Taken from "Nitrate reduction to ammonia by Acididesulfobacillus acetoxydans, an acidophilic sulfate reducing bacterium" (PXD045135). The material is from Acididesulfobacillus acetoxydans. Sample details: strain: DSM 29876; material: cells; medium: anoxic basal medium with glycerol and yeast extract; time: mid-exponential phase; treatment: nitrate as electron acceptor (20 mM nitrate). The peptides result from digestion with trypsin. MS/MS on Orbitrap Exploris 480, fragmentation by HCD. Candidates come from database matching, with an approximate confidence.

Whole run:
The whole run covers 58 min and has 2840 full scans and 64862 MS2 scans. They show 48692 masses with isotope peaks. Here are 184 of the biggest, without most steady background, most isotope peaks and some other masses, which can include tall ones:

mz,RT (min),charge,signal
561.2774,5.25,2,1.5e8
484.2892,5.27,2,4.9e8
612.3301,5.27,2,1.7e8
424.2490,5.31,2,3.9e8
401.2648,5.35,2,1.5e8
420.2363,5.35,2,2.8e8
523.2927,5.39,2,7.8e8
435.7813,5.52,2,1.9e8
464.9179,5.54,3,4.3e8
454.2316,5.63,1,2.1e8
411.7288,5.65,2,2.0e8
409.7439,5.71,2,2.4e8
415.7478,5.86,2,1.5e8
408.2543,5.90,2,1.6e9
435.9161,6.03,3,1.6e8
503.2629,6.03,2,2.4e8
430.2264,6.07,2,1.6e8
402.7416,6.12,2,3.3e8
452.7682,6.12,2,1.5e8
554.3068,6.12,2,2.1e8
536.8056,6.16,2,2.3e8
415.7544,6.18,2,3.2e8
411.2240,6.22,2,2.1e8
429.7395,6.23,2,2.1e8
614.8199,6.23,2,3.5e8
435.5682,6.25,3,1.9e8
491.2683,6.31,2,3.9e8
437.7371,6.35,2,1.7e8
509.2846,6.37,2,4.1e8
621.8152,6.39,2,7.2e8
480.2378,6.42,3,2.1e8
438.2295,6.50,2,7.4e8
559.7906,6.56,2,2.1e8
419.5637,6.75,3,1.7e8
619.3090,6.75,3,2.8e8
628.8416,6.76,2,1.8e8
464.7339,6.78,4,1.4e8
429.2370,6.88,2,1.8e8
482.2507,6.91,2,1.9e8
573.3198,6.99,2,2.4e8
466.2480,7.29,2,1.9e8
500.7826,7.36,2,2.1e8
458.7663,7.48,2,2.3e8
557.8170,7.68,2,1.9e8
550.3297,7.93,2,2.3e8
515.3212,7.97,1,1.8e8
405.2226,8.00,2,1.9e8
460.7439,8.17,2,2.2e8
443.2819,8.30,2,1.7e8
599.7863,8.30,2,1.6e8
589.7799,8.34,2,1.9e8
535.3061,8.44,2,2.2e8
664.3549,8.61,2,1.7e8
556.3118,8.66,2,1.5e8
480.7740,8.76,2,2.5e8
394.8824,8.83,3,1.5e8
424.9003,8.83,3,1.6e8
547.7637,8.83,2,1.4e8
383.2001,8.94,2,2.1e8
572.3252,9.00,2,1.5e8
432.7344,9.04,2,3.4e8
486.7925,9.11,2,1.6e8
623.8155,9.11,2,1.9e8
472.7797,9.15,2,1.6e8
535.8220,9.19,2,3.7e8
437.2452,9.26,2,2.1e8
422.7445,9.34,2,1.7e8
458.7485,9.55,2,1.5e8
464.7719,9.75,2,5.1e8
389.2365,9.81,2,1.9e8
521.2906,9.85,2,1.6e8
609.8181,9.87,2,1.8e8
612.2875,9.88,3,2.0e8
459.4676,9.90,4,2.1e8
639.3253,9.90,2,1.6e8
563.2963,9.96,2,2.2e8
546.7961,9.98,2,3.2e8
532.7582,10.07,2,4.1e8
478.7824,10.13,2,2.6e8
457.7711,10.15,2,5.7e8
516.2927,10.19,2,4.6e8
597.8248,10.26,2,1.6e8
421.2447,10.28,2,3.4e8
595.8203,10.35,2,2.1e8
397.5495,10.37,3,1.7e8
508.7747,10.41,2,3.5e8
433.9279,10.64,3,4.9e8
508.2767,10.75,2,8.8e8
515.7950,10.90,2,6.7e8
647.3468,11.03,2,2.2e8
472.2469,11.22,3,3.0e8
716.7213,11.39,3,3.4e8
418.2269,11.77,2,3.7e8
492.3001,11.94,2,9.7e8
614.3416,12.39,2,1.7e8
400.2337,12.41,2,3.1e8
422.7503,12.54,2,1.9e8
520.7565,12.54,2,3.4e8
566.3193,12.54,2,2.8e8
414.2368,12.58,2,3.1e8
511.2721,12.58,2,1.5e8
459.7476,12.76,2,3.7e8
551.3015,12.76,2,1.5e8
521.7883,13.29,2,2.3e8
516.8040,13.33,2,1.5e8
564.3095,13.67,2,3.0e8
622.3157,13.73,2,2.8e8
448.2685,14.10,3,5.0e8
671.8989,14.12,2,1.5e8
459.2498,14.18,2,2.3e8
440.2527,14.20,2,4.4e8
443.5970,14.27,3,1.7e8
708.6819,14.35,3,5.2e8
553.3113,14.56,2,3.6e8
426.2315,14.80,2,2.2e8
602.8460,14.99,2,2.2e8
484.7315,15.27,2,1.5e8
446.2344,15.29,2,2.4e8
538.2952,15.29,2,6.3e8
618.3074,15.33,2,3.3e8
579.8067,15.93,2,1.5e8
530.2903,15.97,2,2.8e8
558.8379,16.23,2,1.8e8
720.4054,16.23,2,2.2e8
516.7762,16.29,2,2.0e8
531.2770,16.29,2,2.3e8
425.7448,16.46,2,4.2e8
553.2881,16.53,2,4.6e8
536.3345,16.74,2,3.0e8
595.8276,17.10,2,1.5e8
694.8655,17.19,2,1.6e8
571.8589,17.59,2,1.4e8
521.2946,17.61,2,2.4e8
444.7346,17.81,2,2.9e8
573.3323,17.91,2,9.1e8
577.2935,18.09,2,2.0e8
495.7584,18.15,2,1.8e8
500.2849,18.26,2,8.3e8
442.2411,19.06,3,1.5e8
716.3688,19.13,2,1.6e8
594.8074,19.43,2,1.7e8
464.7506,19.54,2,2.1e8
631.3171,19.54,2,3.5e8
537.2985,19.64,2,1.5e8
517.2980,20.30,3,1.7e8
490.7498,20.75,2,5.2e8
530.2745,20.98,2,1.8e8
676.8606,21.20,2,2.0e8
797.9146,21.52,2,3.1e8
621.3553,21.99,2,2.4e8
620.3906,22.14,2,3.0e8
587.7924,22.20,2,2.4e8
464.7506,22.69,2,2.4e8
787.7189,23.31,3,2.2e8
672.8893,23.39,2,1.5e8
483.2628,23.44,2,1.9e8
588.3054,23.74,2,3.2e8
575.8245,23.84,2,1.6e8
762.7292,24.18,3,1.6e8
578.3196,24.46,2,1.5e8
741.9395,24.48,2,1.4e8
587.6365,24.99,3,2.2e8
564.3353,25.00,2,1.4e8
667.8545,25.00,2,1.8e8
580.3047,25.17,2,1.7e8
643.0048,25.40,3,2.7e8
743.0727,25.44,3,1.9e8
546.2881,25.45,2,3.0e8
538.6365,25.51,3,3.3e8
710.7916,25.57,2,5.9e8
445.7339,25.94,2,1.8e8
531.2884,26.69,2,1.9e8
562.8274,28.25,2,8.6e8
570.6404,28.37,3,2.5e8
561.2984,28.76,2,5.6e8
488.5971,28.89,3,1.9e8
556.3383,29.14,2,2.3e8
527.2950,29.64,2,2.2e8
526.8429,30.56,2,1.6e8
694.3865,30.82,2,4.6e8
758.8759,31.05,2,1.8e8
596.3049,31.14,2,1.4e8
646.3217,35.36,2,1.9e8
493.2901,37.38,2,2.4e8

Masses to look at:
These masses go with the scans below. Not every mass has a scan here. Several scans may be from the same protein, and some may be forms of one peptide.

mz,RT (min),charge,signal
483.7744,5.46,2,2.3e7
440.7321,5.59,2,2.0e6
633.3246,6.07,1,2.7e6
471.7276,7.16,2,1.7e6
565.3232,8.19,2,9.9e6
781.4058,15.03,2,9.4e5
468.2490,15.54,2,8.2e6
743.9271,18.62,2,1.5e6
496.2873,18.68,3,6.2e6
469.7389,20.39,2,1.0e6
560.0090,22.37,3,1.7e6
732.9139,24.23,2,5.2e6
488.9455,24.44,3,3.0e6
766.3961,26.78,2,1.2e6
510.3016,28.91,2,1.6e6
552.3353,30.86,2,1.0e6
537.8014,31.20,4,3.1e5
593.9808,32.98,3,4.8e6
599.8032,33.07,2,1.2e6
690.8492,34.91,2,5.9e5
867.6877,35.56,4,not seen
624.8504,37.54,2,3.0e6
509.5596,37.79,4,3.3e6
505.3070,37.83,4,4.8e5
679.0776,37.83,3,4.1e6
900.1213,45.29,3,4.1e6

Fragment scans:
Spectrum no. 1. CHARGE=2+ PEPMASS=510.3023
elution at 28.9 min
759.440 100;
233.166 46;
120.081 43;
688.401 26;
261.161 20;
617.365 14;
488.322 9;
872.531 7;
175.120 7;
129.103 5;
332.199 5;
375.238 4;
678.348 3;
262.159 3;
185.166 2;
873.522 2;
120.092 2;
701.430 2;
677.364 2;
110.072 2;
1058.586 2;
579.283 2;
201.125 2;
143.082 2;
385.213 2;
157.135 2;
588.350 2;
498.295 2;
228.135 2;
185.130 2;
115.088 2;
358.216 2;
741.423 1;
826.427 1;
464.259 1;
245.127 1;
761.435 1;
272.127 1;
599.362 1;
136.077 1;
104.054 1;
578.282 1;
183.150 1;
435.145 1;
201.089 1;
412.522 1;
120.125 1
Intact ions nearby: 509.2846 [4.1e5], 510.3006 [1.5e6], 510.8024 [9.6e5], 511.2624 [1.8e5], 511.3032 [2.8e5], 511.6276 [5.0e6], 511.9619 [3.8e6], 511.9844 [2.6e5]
Ion assignments: [(759.44, "y7"), (233.17, "a2"), (120.08, "imm. F"), (688.40, "y6"), (261.16, "b2"), (617.37, "y5"), (488.32, "y4"), (872.53, "y8"), (175.12, "y1"), (332.20, "b3"), (375.24, "y3"), (201.13, "internal-LS"), (143.08, "internal-AA"), (385.21, "internal-LAAE"), (157.14, "internal-LA-CO"), (185.13, "internal-LA"), (115.09, "internal-AA-CO"), (741.42, "y7-H2O"), (245.13, "y2-NH3"), (272.13, "internal-AAE"), (201.09, "internal-AE")]
Rank 1: FLAAEILSR
Match probability: 0.99
Protein: 16S rRNA (cytosine(967)-C(5))-methyltransferase (DEACI_0832, A0A8S0W9P4)

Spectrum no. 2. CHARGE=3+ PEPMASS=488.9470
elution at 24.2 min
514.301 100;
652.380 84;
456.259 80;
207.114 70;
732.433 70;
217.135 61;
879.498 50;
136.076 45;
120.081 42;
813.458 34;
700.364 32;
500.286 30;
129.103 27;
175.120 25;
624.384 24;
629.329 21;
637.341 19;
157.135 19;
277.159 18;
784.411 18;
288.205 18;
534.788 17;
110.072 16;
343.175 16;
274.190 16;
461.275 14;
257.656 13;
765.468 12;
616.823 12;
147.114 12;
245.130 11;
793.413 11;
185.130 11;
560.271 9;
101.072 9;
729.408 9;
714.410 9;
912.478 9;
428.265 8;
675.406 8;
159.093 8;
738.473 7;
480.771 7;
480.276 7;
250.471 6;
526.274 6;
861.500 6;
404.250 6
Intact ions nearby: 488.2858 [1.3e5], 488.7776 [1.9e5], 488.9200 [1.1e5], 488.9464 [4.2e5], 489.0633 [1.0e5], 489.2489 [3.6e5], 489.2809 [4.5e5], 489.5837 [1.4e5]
Ion assignments: [(514.30, "y4"), (652.38, "b6"), (456.26, "b4"), (813.46, "y7"), (700.36, "y6"), (175.12, "y1"), (624.38, "a6"), (629.33, "y5"), (637.34, "b12-NH3^2"), (157.14, "internal-LA-CO"), (277.16, "b5^2"), (288.21, "y2"), (343.18, "b3"), (257.66, "y4^2"), (765.47, "b7"), (185.13, "internal-LA"), (428.27, "a4")]
Rank 1: RGEIPVLADPELR
Match probability: 0.99
Protein: Selenium-dependent molybdenum hydroxylase system protein, YqeB (DEACI_0991, A0A8S0W765)

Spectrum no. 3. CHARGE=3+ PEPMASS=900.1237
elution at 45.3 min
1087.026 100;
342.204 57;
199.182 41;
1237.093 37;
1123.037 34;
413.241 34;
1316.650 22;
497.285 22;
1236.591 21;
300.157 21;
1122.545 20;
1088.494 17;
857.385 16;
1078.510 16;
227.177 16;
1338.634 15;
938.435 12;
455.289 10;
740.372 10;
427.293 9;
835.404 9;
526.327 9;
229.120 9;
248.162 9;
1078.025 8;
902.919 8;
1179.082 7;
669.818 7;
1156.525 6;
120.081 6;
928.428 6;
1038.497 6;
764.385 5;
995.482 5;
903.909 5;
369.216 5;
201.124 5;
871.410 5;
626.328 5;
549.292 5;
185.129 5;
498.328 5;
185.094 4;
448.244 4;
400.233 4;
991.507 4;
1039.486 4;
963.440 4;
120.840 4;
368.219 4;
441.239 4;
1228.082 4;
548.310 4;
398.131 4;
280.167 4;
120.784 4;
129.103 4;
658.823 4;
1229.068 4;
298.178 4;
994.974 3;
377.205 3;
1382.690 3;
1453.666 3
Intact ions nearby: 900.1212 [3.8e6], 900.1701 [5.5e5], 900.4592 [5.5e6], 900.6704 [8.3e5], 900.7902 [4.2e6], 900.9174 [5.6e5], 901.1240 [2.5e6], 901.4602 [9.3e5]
Ion assignments: no ion series assigned
Rank 1: no peptide assigned
Seems to contain ions of: EGNDLWNEMKESGVIDKMSMVFGQMNEPPGAR, charge 4, m/z 899.92; its peaks: y4 400.23, y5 497.29, y6 626.33, y7 740.37, y8 871.41

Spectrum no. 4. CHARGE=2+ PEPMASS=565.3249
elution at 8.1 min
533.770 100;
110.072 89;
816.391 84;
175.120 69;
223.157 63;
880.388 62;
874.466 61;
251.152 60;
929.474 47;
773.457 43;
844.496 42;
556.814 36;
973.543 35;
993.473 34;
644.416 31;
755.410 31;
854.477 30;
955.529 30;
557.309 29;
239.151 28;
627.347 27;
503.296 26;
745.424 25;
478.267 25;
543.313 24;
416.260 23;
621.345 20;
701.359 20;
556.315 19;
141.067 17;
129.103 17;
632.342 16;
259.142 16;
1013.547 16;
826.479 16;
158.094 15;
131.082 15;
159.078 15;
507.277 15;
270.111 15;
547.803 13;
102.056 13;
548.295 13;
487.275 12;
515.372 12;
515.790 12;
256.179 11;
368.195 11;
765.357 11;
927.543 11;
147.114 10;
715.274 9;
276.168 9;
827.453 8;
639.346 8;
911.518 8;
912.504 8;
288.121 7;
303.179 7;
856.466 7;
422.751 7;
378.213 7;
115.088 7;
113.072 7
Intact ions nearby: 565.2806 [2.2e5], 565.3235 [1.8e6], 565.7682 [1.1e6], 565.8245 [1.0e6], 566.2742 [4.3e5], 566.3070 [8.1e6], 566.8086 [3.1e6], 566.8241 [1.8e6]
Ion assignments: [(175.12, "y1"), (874.47, "y7"), (556.81, "precursor-NH3^2"), (755.41, "b6"), (854.48, "b7"), (955.53, "b8"), (239.15, "b2-NH3"), (627.35, "b5"), (503.30, "y4"), (745.42, "y6"), (478.27, "b8^2"), (556.32, "precursor-H2O^2"), (632.34, "y5"), (259.14, "y2-NH3"), (1013.55, "y8-NH3"), (826.48, "a7"), (158.09, "y1-NH3"), (507.28, "y8-NH3^2"), (102.06, "imm. E"), (515.79, "y8^2"), (256.18, "b2"), (368.20, "b3-NH3"), (276.17, "y2"), (856.47, "y7-H2O"), (378.21, "b6^2")]
Rank 1: VREIEQVTR
Match probability: 0.99
Protein: Adenylosuccinate lyase (DEACI_1631, A0A8S0W2T4)
Likely interfering peptide: GTEAEEVIRK, charge 2, m/z 566.31; its peaks: y1 147.11, b2 159.08, b3 288.12, y4 515.37, y5 644.42, y6 773.46, y7 844.50, y8 973.54

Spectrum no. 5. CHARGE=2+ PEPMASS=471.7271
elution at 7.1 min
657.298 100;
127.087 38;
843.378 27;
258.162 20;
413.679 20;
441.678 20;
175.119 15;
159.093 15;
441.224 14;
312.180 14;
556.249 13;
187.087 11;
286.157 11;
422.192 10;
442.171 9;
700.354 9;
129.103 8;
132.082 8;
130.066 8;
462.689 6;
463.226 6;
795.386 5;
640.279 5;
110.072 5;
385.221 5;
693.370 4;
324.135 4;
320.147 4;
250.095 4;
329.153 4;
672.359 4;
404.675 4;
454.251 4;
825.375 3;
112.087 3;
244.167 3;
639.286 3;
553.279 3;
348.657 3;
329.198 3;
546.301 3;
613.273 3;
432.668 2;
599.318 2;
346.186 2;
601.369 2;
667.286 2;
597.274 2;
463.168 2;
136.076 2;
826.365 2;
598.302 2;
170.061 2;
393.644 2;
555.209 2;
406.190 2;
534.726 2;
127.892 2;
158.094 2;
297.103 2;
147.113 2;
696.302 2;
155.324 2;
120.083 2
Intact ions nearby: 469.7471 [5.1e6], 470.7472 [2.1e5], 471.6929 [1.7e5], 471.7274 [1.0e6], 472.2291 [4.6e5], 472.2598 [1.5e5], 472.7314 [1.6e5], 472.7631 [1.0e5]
Ion assignments: [(657.30, "y5"), (843.38, "y6"), (258.16, "a2"), (413.68, "y6-NH3^2"), (175.12, "y1"), (159.09, "imm. W"), (441.22, "y3"), (312.18, "y2"), (556.25, "y4"), (286.16, "b2"), (422.19, "y6^2"), (110.07, "imm. H"), (320.15, "y5-H2O^2"), (329.15, "y5^2"), (825.38, "y6-H2O"), (112.09, "imm. R-NH3"), (639.29, "y5-H2O"), (158.09, "y1-NH3")]
Rank 1: VWTDEHR
Match probability: 0.99
Protein: Adenylosuccinate lyase (DEACI_1631, A0A8S0W2T4)

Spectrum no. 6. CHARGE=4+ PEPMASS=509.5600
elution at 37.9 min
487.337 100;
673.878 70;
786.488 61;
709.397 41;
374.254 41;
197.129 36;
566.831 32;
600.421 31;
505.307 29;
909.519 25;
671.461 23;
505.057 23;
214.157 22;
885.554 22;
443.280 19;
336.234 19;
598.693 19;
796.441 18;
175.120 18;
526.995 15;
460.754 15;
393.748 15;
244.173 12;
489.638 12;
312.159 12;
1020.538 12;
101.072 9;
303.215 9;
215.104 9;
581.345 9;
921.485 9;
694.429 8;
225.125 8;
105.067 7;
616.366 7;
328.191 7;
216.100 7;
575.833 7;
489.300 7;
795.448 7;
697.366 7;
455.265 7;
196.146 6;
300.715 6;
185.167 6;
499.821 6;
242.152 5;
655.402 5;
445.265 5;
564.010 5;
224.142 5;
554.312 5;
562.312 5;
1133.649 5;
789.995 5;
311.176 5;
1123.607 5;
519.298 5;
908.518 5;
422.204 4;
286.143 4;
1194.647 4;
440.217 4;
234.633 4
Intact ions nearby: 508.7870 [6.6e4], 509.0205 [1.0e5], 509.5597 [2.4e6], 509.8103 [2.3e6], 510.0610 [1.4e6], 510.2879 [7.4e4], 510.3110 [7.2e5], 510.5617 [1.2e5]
Ion assignments: [(487.34, "y4"), (673.88, "b12-H2O^2"), (786.49, "y7"), (709.40, "b6-NH3"), (374.25, "y3"), (566.83, "b10-H2O^2"), (600.42, "y5"), (505.31, "precursor-NH3^4"), (671.46, "y6"), (505.06, "precursor-H2O^4"), (214.16, "a2"), (885.55, "y8"), (443.28, "y8^2"), (336.23, "y6^2"), (598.69, "y16^3"), (175.12, "y1"), (527.00, "y14^3"), (460.75, "b8-H2O^2"), (393.75, "y7^2"), (244.17, "y4^2"), (489.64, "y13^3+i"), (312.16, "b3-NH3"), (1020.54, "b9-NH3"), (101.07, "a1"), (303.22, "y2"), (215.10, "internal-DV"), (921.49, "b8-NH3"), (225.13, "b2-NH3"), (616.37, "b11-H2O^2"), (328.19, "internal-DVL"), (216.10, "internal-SQ"), (575.83, "b10^2"), (489.30, "y13^3"), (300.72, "y5^2"), (499.82, "y9^2"), (242.15, "b2"), (655.40, "y12^2"), (224.14, "b2-H2O"), (1133.65, "b10-NH3"), (790.00, "y14^2"), (311.18, "b3-H2O"), (519.30, "b9^2"), (286.14, "internal-VDA"), (440.22, "b4-NH3")]
Rank 1: QLSQLRPDVLVDAILAKR
Match probability: 0.99
Protein: Selenium-dependent molybdenum hydroxylase system protein, YqeB (DEACI_0991, A0A8S0W765)

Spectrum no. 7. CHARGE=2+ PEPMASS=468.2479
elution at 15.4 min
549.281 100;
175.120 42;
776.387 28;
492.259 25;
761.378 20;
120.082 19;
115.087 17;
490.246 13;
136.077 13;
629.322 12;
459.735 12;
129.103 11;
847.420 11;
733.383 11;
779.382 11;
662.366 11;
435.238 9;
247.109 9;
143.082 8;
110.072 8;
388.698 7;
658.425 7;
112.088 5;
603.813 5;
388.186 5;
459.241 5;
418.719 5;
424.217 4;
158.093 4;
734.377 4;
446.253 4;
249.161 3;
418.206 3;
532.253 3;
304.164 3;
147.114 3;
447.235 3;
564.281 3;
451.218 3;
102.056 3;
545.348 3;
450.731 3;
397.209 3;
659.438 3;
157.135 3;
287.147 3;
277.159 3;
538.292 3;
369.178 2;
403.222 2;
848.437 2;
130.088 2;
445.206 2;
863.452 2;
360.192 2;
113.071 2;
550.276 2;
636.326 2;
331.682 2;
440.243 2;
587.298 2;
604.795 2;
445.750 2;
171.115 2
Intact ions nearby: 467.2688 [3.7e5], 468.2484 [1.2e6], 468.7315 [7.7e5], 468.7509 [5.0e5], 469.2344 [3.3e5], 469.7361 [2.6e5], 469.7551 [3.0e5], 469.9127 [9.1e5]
Ion assignments: [(175.12, "y1"), (776.39, "y5-NH3"), (761.38, "b6"), (120.08, "imm. F"), (115.09, "a2"), (490.25, "y3"), (629.32, "y4-NH3"), (459.74, "precursor-NH3^2"), (847.42, "y6-NH3"), (733.38, "a6"), (143.08, "b2"), (388.70, "y5-NH3^2"), (112.09, "imm. R-NH3"), (459.24, "precursor-H2O^2"), (424.22, "y6-NH3^2"), (158.09, "y1-NH3"), (446.25, "b4"), (304.16, "y2"), (102.06, "imm. E"), (397.21, "y5^2")]
Rank 1: AAFRWER
Match probability: 0.85
Protein: Adenylosuccinate lyase (DEACI_1631, A0A8S0W2T4)

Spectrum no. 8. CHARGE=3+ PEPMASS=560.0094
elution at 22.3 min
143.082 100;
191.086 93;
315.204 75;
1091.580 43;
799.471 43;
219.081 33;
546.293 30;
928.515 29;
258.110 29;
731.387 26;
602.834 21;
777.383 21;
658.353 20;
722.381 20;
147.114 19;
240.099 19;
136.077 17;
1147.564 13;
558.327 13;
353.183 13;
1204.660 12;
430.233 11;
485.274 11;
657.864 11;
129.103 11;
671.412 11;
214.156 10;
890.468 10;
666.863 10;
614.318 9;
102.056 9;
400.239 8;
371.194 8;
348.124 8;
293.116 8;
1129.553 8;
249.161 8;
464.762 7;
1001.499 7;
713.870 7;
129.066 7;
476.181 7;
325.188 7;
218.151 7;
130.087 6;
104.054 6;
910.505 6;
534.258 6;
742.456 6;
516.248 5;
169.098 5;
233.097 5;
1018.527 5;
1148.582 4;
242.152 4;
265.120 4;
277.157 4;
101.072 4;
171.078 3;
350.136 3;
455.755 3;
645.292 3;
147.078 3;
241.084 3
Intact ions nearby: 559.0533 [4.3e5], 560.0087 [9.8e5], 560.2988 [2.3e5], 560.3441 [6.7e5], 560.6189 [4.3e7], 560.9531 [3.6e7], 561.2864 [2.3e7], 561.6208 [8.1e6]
Ion assignments: [(101.07, "imm. Q")]
Rank 1: LNLKPAPVSTQILQR
Match probability: 0.60
Protein: Adenylosuccinate lyase (DEACI_1631, A0A8S0W2T4), if the peptide is right
Likely interfering peptide: SMEQIYEGAIKDPAK, charge 3, m/z 560.62; its peaks: y1 147.11, y2 218.15, b2 219.08, y3 315.20, b3 348.12, y4 430.23, b4 476.18, y5 558.33, y6 671.41, y8 799.47, y9 928.52, y10 1091.58, y11 1204.66

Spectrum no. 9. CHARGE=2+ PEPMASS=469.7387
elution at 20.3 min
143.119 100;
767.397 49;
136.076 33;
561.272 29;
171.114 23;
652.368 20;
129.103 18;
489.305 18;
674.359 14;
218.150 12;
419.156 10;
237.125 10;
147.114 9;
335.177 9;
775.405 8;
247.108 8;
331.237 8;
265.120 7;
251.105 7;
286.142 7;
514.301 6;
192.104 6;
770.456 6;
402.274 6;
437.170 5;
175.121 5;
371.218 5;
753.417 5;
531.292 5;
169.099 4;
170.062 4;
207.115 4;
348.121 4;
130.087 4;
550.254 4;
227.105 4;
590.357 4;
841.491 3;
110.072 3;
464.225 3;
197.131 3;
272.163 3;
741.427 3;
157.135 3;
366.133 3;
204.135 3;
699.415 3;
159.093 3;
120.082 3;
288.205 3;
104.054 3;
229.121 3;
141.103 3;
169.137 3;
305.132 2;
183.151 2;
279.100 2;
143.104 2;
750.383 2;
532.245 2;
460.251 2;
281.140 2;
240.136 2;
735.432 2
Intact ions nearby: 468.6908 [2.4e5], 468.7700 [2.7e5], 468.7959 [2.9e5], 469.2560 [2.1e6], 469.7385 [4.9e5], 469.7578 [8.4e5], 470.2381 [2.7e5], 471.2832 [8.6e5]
Ion assignments: [(136.08, "imm. Y"), (561.27, "y5"), (129.10, "y1-H2O"), (674.36, "y6"), (237.13, "a2"), (147.11, "y1"), (335.18, "y3"), (775.41, "y7"), (247.11, "b2-H2O"), (265.12, "b2"), (130.09, "y1-NH3"), (464.23, "y4"), (204.14, "y2"), (104.05, "imm. M"), (281.14, "y5^2")]
Rank 1: YTLPEMGK
Match probability: 0.99
Protein: Adenylosuccinate lyase (DEACI_1631, A0A8S0W2T4)
Likely interfering peptide: GLDYSALAK, charge 2, m/z 469.26; its peaks: b2 171.11, y2 218.15, b3 286.14, y3 331.24, y4 402.27, y5 489.31, y6 652.37, y7 767.40

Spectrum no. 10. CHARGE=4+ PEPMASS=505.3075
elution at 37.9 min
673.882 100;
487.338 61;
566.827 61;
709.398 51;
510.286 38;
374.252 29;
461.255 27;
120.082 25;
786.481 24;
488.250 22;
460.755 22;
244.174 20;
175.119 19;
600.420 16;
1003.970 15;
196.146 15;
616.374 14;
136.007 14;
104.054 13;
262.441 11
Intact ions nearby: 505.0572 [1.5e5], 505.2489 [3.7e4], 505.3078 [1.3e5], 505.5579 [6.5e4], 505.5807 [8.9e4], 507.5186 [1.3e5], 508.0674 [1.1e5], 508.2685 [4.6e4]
Relative to scan 6, this peptide measures about 17.01 Da lighter. Recurring here: that scan's y1, y3, y4, y4^2, y5 and y7.
Ion assignments: [(487.34, "y4"), (709.40, "b6"), (374.25, "y3"), (786.48, "y7"), (244.17, "y4^2"), (175.12, "y1"), (600.42, "y5")]
Rank 1: [-17.0265]-QLSQLRPDVLVDAILAKR
Match probability: 0.90
Protein: Selenium-dependent molybdenum hydroxylase system protein, YqeB (DEACI_0991, A0A8S0W765)

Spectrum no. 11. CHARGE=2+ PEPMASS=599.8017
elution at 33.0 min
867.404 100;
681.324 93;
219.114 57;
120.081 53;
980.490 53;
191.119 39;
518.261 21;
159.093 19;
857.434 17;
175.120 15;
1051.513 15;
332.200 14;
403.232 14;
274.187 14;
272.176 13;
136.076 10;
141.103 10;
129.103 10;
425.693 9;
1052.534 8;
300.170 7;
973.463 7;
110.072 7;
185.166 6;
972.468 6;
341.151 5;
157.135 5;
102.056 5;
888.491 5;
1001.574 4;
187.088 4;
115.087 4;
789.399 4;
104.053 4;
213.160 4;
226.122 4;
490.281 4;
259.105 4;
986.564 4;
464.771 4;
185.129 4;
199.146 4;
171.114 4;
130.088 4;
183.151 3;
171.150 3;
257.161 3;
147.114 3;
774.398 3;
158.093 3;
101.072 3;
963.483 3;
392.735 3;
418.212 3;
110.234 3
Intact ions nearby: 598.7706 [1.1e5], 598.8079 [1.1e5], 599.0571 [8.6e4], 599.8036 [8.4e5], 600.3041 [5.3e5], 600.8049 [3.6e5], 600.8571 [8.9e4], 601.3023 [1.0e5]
Ion assignments: [(867.40, "y6"), (681.32, "y5"), (219.11, "b2"), (120.08, "imm. F"), (980.49, "y7"), (191.12, "a2"), (518.26, "y4"), (159.09, "imm. W"), (175.12, "y1"), (332.20, "b3"), (403.23, "y3"), (274.19, "y2"), (272.18, "internal-LW-CO"), (136.08, "imm. Y"), (425.69, "y6-NH3^2"), (300.17, "internal-LW"), (157.14, "internal-AL-CO"), (102.06, "imm. E"), (185.13, "internal-AL"), (257.16, "y2-NH3"), (158.09, "y1-NH3")]
Rank 1: FALWYDEVR
Match probability: 0.99
Protein: Adenylosuccinate lyase (DEACI_1631, A0A8S0W2T4)

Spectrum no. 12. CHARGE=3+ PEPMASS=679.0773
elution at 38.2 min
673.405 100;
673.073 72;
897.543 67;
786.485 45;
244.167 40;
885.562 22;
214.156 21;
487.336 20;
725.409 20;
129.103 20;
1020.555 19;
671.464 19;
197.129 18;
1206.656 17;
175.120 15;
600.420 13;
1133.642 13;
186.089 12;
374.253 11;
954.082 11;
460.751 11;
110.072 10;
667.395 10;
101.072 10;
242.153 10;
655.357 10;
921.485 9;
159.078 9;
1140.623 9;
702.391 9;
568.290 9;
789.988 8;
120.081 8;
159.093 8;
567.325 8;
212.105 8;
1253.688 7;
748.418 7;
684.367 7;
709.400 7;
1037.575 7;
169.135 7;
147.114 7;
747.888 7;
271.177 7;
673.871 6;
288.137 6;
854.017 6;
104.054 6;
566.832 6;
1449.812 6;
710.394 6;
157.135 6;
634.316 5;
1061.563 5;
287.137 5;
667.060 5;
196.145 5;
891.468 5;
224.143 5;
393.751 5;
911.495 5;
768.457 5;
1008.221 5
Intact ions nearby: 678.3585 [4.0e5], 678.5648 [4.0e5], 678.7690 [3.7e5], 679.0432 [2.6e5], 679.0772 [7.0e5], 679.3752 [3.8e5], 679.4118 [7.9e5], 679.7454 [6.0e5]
The same neutral mass as scan 6, at another charge and at about the same time. Recurring here: scan 6's y4, y4^2, y5, y6, y7, y7^2, y8 and y14^2.
Ion assignments: [(673.41, "precursor-NH3^3"), (673.07, "precursor-H2O^3"), (897.54, "y16^2"), (786.49, "y7"), (244.17, "y4^2"), (885.56, "y8"), (214.16, "a2"), (487.34, "y4"), (1020.56, "b9-NH3"), (671.46, "y6"), (175.12, "y1"), (600.42, "y5"), (1133.64, "b10-NH3"), (374.25, "y3"), (954.08, "y17^2"), (460.75, "b8-H2O^2"), (101.07, "a1"), (242.15, "b2"), (921.49, "b8-NH3"), (789.99, "y14^2"), (567.33, "b10-NH3^2"), (709.40, "b6-NH3"), (1037.58, "b9"), (673.87, "b12-H2O^2"), (854.02, "y15^2"), (566.83, "b10-H2O^2"), (224.14, "b2-H2O"), (393.75, "y7^2"), (768.46, "y7-H2O")]
Rank 1: QLSQLRPDVLVDAILAKR
Match probability: 0.99
Protein: Selenium-dependent molybdenum hydroxylase system protein, YqeB (DEACI_0991, A0A8S0W765)

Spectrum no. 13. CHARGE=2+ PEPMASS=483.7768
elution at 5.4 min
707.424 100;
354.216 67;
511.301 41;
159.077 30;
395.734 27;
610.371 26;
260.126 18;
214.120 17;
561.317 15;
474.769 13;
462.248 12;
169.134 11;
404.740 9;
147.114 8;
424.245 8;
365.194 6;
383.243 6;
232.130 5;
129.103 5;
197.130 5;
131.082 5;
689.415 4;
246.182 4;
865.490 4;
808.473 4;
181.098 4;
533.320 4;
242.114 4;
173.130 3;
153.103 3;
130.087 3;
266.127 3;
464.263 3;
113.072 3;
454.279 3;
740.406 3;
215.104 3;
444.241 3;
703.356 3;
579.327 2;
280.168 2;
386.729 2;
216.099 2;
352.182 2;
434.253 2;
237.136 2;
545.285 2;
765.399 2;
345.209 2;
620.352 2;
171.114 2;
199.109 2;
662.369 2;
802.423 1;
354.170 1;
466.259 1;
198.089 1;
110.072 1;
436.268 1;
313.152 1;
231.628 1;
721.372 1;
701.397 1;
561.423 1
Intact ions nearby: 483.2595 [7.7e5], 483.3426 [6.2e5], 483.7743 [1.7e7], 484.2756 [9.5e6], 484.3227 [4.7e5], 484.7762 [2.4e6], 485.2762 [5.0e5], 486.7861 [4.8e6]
Ion assignments: [(707.42, "y7"), (354.22, "y7^2"), (511.30, "y5"), (159.08, "b2"), (395.73, "y8-H2O^2"), (610.37, "y6"), (260.13, "b3"), (561.32, "internal-PVGAHV"), (474.77, "precursor-H2O^2"), (462.25, "internal-PVGAH"), (169.13, "internal-PV-CO"), (404.74, "y8^2"), (147.11, "y1"), (424.25, "y9-H2O^2"), (365.19, "internal-VGAH"), (383.24, "y3"), (232.13, "a3"), (129.10, "y1-H2O"), (197.13, "internal-PV"), (131.08, "a2"), (246.18, "y2"), (865.49, "y9"), (808.47, "y8"), (181.10, "internal-TP-H2O"), (242.11, "b3-H2O"), (130.09, "y1-NH3"), (266.13, "internal-GAH"), (454.28, "y4"), (703.36, "b8-H2O"), (352.18, "b8-H2O^2"), (237.14, "internal-HV"), (171.11, "internal-TP-CO"), (199.11, "internal-TP"), (802.42, "b9-H2O"), (110.07, "imm. H"), (436.27, "y4-H2O"), (721.37, "b8")]
Rank 1: TGTPVGAHVK
Match probability: 0.99
Protein: Selenium-dependent molybdenum hydroxylase system protein, YqeB (DEACI_0991, A0A8S0W765)

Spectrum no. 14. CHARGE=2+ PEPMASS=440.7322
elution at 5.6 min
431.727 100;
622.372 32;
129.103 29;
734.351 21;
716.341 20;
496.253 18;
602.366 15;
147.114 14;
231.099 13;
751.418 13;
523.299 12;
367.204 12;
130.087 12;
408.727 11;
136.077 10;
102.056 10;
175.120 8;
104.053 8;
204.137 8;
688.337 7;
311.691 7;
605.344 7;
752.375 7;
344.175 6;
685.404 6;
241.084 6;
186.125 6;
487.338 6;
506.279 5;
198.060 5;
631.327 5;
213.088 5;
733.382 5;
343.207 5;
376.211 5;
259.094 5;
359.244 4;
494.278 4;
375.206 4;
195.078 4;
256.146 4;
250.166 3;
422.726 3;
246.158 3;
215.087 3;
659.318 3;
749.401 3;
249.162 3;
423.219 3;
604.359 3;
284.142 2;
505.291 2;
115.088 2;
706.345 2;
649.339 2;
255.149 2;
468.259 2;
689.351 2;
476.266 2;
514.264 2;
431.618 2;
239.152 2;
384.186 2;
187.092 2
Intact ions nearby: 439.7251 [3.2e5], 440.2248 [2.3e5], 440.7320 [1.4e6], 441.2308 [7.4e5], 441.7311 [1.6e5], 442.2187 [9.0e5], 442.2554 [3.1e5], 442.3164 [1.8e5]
Ion assignments: [(431.73, "precursor-H2O^2"), (622.37, "y5"), (129.10, "y1-H2O"), (734.35, "b6"), (716.34, "b6-H2O"), (496.25, "b4-H2O"), (147.11, "y1"), (231.10, "a2"), (751.42, "y6"), (523.30, "y4"), (367.20, "y3"), (130.09, "y1-NH3"), (136.08, "imm. Y"), (102.06, "a1"), (204.14, "y2"), (311.69, "y5^2"), (605.34, "y5-NH3"), (241.08, "b2-H2O"), (186.13, "y2-H2O"), (506.28, "y4-NH3"), (376.21, "y6^2"), (259.09, "b2"), (659.32, "b5-H2O"), (505.29, "y4-H2O"), (476.27, "internal-VRYG"), (514.26, "b4")]
Rank 1: EEVRYGK
Match probability: 0.99
Protein: Adenylosuccinate lyase (DEACI_1631, A0A8S0W2T4)
Likely interfering peptide: MM[+15.9949]DKIAR, charge 2, m/z 440.72; its peaks: y1 175.12, y2 246.16, y3 359.24, y4 487.34, y5 602.37, y6 749.40

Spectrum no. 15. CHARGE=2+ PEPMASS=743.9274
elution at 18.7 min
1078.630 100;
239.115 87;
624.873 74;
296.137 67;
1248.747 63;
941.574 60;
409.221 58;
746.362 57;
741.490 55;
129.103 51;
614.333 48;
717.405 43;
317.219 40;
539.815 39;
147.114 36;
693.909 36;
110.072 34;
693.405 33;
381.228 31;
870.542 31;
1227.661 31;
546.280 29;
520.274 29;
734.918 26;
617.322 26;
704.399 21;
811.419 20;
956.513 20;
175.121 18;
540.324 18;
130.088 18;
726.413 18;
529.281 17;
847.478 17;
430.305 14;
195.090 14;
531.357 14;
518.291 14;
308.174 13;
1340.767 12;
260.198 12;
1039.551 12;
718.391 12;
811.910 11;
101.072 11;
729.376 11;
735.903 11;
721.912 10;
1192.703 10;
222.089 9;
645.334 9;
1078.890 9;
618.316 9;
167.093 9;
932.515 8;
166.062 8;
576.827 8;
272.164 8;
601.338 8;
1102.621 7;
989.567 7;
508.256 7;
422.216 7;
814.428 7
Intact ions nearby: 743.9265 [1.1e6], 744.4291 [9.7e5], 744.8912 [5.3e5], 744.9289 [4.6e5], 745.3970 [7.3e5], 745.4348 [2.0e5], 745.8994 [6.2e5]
Ion assignments: [(1078.63, "y10"), (239.12, "b2"), (624.87, "y12^2"), (296.14, "b3"), (1248.75, "y12"), (941.57, "y9"), (409.22, "b4"), (746.36, "b7"), (741.49, "y7"), (129.10, "y1-H2O"), (614.33, "b12^2"), (317.22, "y3"), (539.82, "y10^2"), (147.11, "y1"), (693.91, "y13^2+i"), (110.07, "imm. H"), (693.41, "y13^2"), (381.23, "a4"), (870.54, "y8"), (1227.66, "b12"), (546.28, "b5"), (520.27, "b10-H2O^2"), (734.92, "precursor-H2O^2"), (617.32, "b6"), (956.51, "b9"), (130.09, "y1-NH3"), (529.28, "b10^2"), (430.31, "y4"), (195.09, "internal-HG"), (531.36, "y5"), (518.29, "a5"), (308.17, "internal-HGI"), (1340.77, "b13"), (260.20, "y2"), (1039.55, "b10-H2O"), (167.09, "internal-HG-CO"), (576.83, "b11-H2O^2"), (272.16, "internal-TLG"), (422.22, "b8^2")]
Rank 1: THGIHAEPITLGLK
Match probability: 0.99
Protein: Adenylosuccinate lyase (DEACI_1631, A0A8S0W2T4)

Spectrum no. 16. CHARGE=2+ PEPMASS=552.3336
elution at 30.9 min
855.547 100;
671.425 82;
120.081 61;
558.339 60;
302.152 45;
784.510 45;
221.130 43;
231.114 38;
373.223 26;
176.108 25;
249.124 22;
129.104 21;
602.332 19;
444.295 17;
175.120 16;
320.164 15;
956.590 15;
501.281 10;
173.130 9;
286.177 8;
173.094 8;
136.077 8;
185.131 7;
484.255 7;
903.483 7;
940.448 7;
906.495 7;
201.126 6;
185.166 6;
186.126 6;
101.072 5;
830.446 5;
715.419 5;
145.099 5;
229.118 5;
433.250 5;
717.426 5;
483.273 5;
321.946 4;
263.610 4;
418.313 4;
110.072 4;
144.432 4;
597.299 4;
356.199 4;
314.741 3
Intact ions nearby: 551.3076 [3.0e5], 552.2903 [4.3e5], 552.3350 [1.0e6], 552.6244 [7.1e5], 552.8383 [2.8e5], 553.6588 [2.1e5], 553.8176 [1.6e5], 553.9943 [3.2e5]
Ion assignments: [(855.55, "y8"), (671.43, "y6"), (120.08, "imm. F"), (558.34, "y5"), (302.15, "b3-H2O"), (784.51, "y7"), (221.13, "a2"), (231.11, "b2-H2O"), (249.12, "b2"), (444.30, "y4"), (175.12, "y1"), (320.16, "b3"), (956.59, "y9"), (286.18, "internal-TAL"), (173.09, "internal-TA"), (185.13, "internal-AL"), (145.10, "internal-TA-CO"), (433.25, "b4")]
Rank 1: FTALLNGVLR
Match probability: 0.99
Protein: 16S rRNA (cytosine(967)-C(5))-methyltransferase (DEACI_0832, A0A8S0W9P4)
Likely interfering peptide: GKYTVEFDLTQPTR, charge 3, m/z 552.29; its peaks: b2 186.13, y3 373.22, y4 501.28, y5 602.33, y6 715.42, y7 830.45, b8 940.45

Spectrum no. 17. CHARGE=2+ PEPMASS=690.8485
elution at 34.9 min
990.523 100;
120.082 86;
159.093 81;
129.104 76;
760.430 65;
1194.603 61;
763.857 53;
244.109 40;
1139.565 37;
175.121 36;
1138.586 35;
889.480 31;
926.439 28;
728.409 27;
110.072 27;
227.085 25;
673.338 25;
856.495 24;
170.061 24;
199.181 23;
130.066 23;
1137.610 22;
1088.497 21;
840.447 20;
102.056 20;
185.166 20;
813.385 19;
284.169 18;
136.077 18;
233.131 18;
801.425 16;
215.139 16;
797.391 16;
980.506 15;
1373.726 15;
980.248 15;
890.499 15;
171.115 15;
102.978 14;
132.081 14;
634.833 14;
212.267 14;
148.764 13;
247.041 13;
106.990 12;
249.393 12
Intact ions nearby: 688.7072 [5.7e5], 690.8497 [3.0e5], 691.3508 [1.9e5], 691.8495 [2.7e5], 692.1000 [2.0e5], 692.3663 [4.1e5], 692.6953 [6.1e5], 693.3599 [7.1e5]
Ion assignments: [(990.52, "y8"), (120.08, "imm. F"), (159.09, "imm. W"), (760.43, "y6"), (1194.60, "y10"), (244.11, "b2"), (175.12, "y1"), (889.48, "y7"), (1137.61, "y9"), (102.06, "imm. E")]
Rank 1: WGFTETEELLR
Match probability: 0.99
Protein: 16S rRNA (cytosine(967)-C(5))-methyltransferase (DEACI_0832, A0A8S0W9P4)

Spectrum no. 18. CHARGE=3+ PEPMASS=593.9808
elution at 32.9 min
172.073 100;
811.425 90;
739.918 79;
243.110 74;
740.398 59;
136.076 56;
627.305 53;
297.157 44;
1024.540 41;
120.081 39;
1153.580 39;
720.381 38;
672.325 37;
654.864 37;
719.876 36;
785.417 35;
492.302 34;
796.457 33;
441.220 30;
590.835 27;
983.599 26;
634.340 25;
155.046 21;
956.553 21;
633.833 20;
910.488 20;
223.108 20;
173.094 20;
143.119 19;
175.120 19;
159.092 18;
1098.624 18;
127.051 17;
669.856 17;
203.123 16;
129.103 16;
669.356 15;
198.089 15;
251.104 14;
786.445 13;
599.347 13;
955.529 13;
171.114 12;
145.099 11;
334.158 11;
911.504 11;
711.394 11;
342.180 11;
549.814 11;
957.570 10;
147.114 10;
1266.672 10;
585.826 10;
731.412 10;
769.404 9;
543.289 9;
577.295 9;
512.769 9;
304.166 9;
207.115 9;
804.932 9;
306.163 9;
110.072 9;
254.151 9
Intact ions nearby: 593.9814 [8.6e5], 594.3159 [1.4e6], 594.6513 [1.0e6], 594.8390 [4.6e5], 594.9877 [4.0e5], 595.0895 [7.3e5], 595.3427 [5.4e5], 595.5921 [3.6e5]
Ion assignments: [(172.07, "b2"), (811.43, "y6"), (243.11, "b3"), (740.40, "y5"), (627.31, "y4"), (1024.54, "y8"), (1153.58, "y9"), (720.38, "y12^2+i"), (719.88, "y12^2"), (441.22, "y3"), (634.34, "y10^2+i"), (155.05, "b2-NH3"), (633.83, "y10^2"), (910.49, "y7"), (173.09, "internal-TA"), (143.12, "internal-AV-CO"), (175.12, "y1"), (159.09, "imm. W"), (669.86, "y11^2+i"), (669.36, "y11^2"), (171.11, "internal-AV"), (145.10, "internal-TA-CO"), (342.18, "b4"), (1266.67, "y10"), (769.40, "y13^2"), (577.30, "y9^2"), (512.77, "y8^2"), (304.17, "y2"), (804.93, "y14^2"), (110.07, "imm. H")]
Rank 1: GNAVTALENVALWHER
Match probability: 0.99
Protein: Adenylosuccinate lyase (DEACI_1631, A0A8S0W2T4)

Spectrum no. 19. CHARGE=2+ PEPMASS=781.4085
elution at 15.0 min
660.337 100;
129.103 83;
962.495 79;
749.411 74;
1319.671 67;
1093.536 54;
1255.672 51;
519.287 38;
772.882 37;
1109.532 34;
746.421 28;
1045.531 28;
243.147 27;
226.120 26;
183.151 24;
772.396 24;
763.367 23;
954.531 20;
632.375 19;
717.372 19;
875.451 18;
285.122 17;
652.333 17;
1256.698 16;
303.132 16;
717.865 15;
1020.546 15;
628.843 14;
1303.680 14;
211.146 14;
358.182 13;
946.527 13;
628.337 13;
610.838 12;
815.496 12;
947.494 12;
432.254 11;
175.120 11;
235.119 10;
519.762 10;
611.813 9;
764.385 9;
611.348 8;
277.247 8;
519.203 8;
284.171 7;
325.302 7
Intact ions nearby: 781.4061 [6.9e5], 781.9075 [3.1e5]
Ion assignments: [(660.34, "y12^2"), (962.50, "y9"), (749.41, "precursor-CH4SO^2"), (1319.67, "y12"), (1255.67, "y12-CH4SO"), (519.29, "y5"), (1109.53, "y10"), (746.42, "y7"), (1045.53, "y10-CH4SO"), (243.15, "b2"), (226.12, "b2-NH3"), (183.15, "internal-PI-CO"), (772.40, "precursor-H2O^2"), (632.38, "y6"), (875.45, "y8"), (628.84, "y12-CH4SO^2+i"), (211.15, "internal-PI"), (358.18, "internal-PIM[+15.9949]"), (628.34, "y12-CH4SO^2"), (432.25, "y4"), (175.12, "y1"), (611.81, "y11^2")]
Rank 1: KNPIM[+15.9949]SENISGLSR
Match probability: 0.99
Protein: Adenylosuccinate lyase (DEACI_1631, A0A8S0W2T4)

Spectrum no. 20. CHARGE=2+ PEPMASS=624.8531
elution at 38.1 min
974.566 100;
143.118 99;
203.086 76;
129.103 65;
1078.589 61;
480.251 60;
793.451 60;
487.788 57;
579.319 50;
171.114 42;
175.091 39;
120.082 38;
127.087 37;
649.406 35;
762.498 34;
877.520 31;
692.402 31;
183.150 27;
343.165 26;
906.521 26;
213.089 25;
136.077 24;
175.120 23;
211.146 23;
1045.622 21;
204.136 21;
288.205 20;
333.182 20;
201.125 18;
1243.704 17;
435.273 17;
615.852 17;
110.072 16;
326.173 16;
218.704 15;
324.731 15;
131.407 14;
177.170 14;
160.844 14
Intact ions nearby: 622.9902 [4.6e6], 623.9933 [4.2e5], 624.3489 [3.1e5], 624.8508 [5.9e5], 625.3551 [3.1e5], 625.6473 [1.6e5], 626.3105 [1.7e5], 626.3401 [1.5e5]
Ion assignments: [(143.12, "a2"), (129.10, "y1-H2O"), (1078.59, "y10"), (480.25, "y4"), (793.45, "y7"), (579.32, "y5"), (171.11, "b2"), (120.08, "imm. F"), (692.40, "y6"), (343.17, "b4"), (204.14, "y2"), (333.18, "y3"), (615.85, "precursor-H2O^2")]
Rank 1: GLGDLTLVFEGK
Match probability: 0.98
Protein: Galactose-1-phosphate uridylyltransferase-like protein (DEACI_1033, A0A8S0X3Z2)

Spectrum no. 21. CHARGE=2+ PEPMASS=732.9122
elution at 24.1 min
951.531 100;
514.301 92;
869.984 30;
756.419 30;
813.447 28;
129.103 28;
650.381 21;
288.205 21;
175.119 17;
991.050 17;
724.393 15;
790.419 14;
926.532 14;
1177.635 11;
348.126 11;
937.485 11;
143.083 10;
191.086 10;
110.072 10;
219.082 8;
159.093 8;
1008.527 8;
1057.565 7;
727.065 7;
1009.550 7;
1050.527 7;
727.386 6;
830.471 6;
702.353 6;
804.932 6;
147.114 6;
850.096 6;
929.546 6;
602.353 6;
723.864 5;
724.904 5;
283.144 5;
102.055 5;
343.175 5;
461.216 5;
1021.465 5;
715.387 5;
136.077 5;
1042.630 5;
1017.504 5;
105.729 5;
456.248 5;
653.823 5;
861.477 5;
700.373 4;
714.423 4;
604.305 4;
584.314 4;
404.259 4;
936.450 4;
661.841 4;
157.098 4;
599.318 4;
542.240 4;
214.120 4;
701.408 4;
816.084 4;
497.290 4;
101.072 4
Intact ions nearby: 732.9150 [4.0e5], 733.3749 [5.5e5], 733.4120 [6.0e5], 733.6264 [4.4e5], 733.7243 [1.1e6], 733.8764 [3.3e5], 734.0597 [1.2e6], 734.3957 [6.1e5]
The same neutral mass as scan 2, at another charge and at about the same time. The peaks in common include scan 2's b3, b4, y1, y2, y4, y6 and y7.
Ion assignments: [(951.53, "b9"), (514.30, "y4"), (813.45, "y7"), (288.21, "y2"), (175.12, "y1"), (724.39, "precursor-NH3^2"), (1177.64, "b11"), (1009.55, "y9"), (102.06, "imm. E"), (343.18, "b3"), (456.25, "b4"), (700.37, "y6")]
Rank 1: RGEIPVLADPELR
Match probability: 0.90
Protein: Selenium-dependent molybdenum hydroxylase system protein, YqeB (DEACI_0991, A0A8S0W765)

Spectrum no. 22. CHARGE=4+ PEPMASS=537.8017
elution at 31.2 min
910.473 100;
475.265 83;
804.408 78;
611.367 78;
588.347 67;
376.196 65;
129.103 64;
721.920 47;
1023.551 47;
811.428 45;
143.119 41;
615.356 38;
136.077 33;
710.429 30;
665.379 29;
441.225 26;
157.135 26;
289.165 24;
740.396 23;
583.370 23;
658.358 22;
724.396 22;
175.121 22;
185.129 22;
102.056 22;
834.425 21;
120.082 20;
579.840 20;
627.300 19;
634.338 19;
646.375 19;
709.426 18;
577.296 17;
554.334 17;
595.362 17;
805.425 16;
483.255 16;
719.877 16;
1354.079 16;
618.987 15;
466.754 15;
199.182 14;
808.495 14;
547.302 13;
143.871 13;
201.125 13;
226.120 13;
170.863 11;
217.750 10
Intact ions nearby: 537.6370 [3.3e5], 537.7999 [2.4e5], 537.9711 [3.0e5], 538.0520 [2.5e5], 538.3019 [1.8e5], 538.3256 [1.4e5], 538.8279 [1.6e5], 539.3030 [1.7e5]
Compared with scan 18, the neutral mass is about 368.26 Da heavier. Shared peaks include that scan's y1, y3, y4, y5, y6, y7, y9^2 and y12^2. Shifted by that mass: that scan's b3 to 611.37 (b6 here), b4 to 710.43 (b7 here).
Ion assignments: [(910.47, "y7"), (611.37, "b6"), (811.43, "y6"), (710.43, "b7"), (441.23, "y3"), (740.40, "y5"), (583.37, "a6"), (175.12, "y1"), (102.06, "imm. E"), (627.30, "y4"), (577.30, "y9^2"), (719.88, "y12^2")]
Rank 1: VIRGNAVTALENVALWHER
Match probability: 0.99
Protein: Adenylosuccinate lyase (DEACI_1631, A0A8S0W2T4)
Likely interfering peptide: RPELVEADIIVSGGR, charge 3, m/z 537.64; its peaks: y3 289.17, y4 376.20, y5 475.27, b5 595.36, b9 1023.55

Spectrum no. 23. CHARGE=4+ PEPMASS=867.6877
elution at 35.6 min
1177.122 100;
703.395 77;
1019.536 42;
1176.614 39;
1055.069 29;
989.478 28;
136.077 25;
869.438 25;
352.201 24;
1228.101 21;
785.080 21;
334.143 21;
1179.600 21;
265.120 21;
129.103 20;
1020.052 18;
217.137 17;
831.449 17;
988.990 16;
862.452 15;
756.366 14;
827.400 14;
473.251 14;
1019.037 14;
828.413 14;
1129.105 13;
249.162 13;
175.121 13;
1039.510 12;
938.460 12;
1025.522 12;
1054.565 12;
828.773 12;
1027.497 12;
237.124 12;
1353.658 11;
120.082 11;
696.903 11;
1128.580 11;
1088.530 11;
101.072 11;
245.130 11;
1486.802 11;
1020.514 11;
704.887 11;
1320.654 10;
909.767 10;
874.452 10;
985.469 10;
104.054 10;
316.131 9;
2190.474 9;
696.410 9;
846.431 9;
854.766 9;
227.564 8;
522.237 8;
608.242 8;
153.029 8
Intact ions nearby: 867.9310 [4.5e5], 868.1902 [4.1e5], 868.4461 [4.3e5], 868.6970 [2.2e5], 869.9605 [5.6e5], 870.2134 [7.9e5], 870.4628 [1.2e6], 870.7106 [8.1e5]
Ion assignments: [(1177.12, "y23^2+i"), (1176.61, "y23^2"), (1055.07, "y21^2+i"), (136.08, "imm. Y"), (334.14, "b3-H2O"), (756.37, "y7"), (827.40, "y8"), (473.25, "y4"), (1019.04, "y20^2"), (828.41, "y24^3"), (175.12, "y1"), (1039.51, "y29^3"), (1054.57, "y21^2"), (237.12, "y4^2"), (120.08, "imm. F"), (101.07, "imm. Q"), (1486.80, "y14"), (104.05, "imm. M")]
Rank 1: YSTIGWNYMPFAGGSVIHPHLQALAGPEPSNR
Match probability: 0.90
Protein: Galactose-1-phosphate uridylyltransferase-like protein (DEACI_1033, A0A8S0X3Z2)

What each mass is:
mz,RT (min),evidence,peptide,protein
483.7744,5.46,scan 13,TGTPVGAHVK,"Selenium-dependent molybdenum hydroxylase system protein, YqeB (A0A8S0W765)"
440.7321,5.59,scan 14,EEVRYGK,Adenylosuccinate lyase (A0A8S0W2T4)
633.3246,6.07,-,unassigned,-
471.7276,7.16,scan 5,VWTDEHR,Adenylosuccinate lyase (A0A8S0W2T4)
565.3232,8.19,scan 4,VREIEQVTR,Adenylosuccinate lyase (A0A8S0W2T4)
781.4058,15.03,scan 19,KNPIM[+15.9949]SENISGLSR,Adenylosuccinate lyase (A0A8S0W2T4)
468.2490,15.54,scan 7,AAFRWER,Adenylosuccinate lyase (A0A8S0W2T4)
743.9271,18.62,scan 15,THGIHAEPITLGLK,Adenylosuccinate lyase (A0A8S0W2T4)
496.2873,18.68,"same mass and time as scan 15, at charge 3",THGIHAEPITLGLK,Adenylosuccinate lyase (A0A8S0W2T4)
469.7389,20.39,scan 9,YTLPEMGK,Adenylosuccinate lyase (A0A8S0W2T4)
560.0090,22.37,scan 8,LNLKPAPVSTQILQR (uncertain),"Adenylosuccinate lyase (A0A8S0W2T4), if the peptide is right"
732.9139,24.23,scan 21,RGEIPVLADPELR,"Selenium-dependent molybdenum hydroxylase system protein, YqeB (A0A8S0W765)"
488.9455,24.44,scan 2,RGEIPVLADPELR,"Selenium-dependent molybdenum hydroxylase system protein, YqeB (A0A8S0W765)"
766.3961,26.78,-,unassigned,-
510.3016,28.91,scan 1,FLAAEILSR,16S rRNA (cytosine(967)-C(5))-methyltransferase (A0A8S0W9P4)
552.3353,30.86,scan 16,FTALLNGVLR,16S rRNA (cytosine(967)-C(5))-methyltransferase (A0A8S0W9P4)
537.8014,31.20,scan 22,VIRGNAVTALENVALWHER,Adenylosuccinate lyase (A0A8S0W2T4)
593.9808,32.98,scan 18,GNAVTALENVALWHER,Adenylosuccinate lyase (A0A8S0W2T4)
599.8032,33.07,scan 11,FALWYDEVR,Adenylosuccinate lyase (A0A8S0W2T4)
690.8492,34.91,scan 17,WGFTETEELLR,16S rRNA (cytosine(967)-C(5))-methyltransferase (A0A8S0W9P4)
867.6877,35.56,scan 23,YSTIGWNYMPFAGGSVIHPHLQALAGPEPSNR,Galactose-1-phosphate uridylyltransferase-like protein (A0A8S0X3Z2)
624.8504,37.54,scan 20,GLGDLTLVFEGK,Galactose-1-phosphate uridylyltransferase-like protein (A0A8S0X3Z2)
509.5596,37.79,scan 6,QLSQLRPDVLVDAILAKR,"Selenium-dependent molybdenum hydroxylase system protein, YqeB (A0A8S0W765)"
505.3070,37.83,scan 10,[-17.0265]-QLSQLRPDVLVDAILAKR,"Selenium-dependent molybdenum hydroxylase system protein, YqeB (A0A8S0W765)"
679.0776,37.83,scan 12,QLSQLRPDVLVDAILAKR,"Selenium-dependent molybdenum hydroxylase system protein, YqeB (A0A8S0W765)"
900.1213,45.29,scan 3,unassigned,-

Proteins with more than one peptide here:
- Scans 1, 16 and 17: 3 peptides of 16S rRNA (cytosine(967)-C(5))-methyltransferase (DEACI_0832, A0A8S0W9P4). These scans cover residues 7-15, 113-122 and 162-172 of its 452 residues.
- Scans 2, 6, 10, 12, 13 and 21: 3 peptides of Selenium-dependent molybdenum hydroxylase system protein, YqeB (DEACI_0991, A0A8S0W765). These scans cover residues 336-366 and 481-490 of its 530 residues.
- Scans 4, 5, 7, 9, 11, 14, 15, 18, 19 and 22: 10 peptides of Adenylosuccinate lyase (DEACI_1631, A0A8S0W2T4). These scans cover residues 5-19, 52-67, 140-162, 173-179 and 269-301 of its 432 residues. Scan 8 may belong here too.
- Scans 20 and 23: 2 peptides of Galactose-1-phosphate uridylyltransferase-like protein (DEACI_1033, A0A8S0X3Z2). These scans cover residues 154-185 and 236-247 of its 336 residues.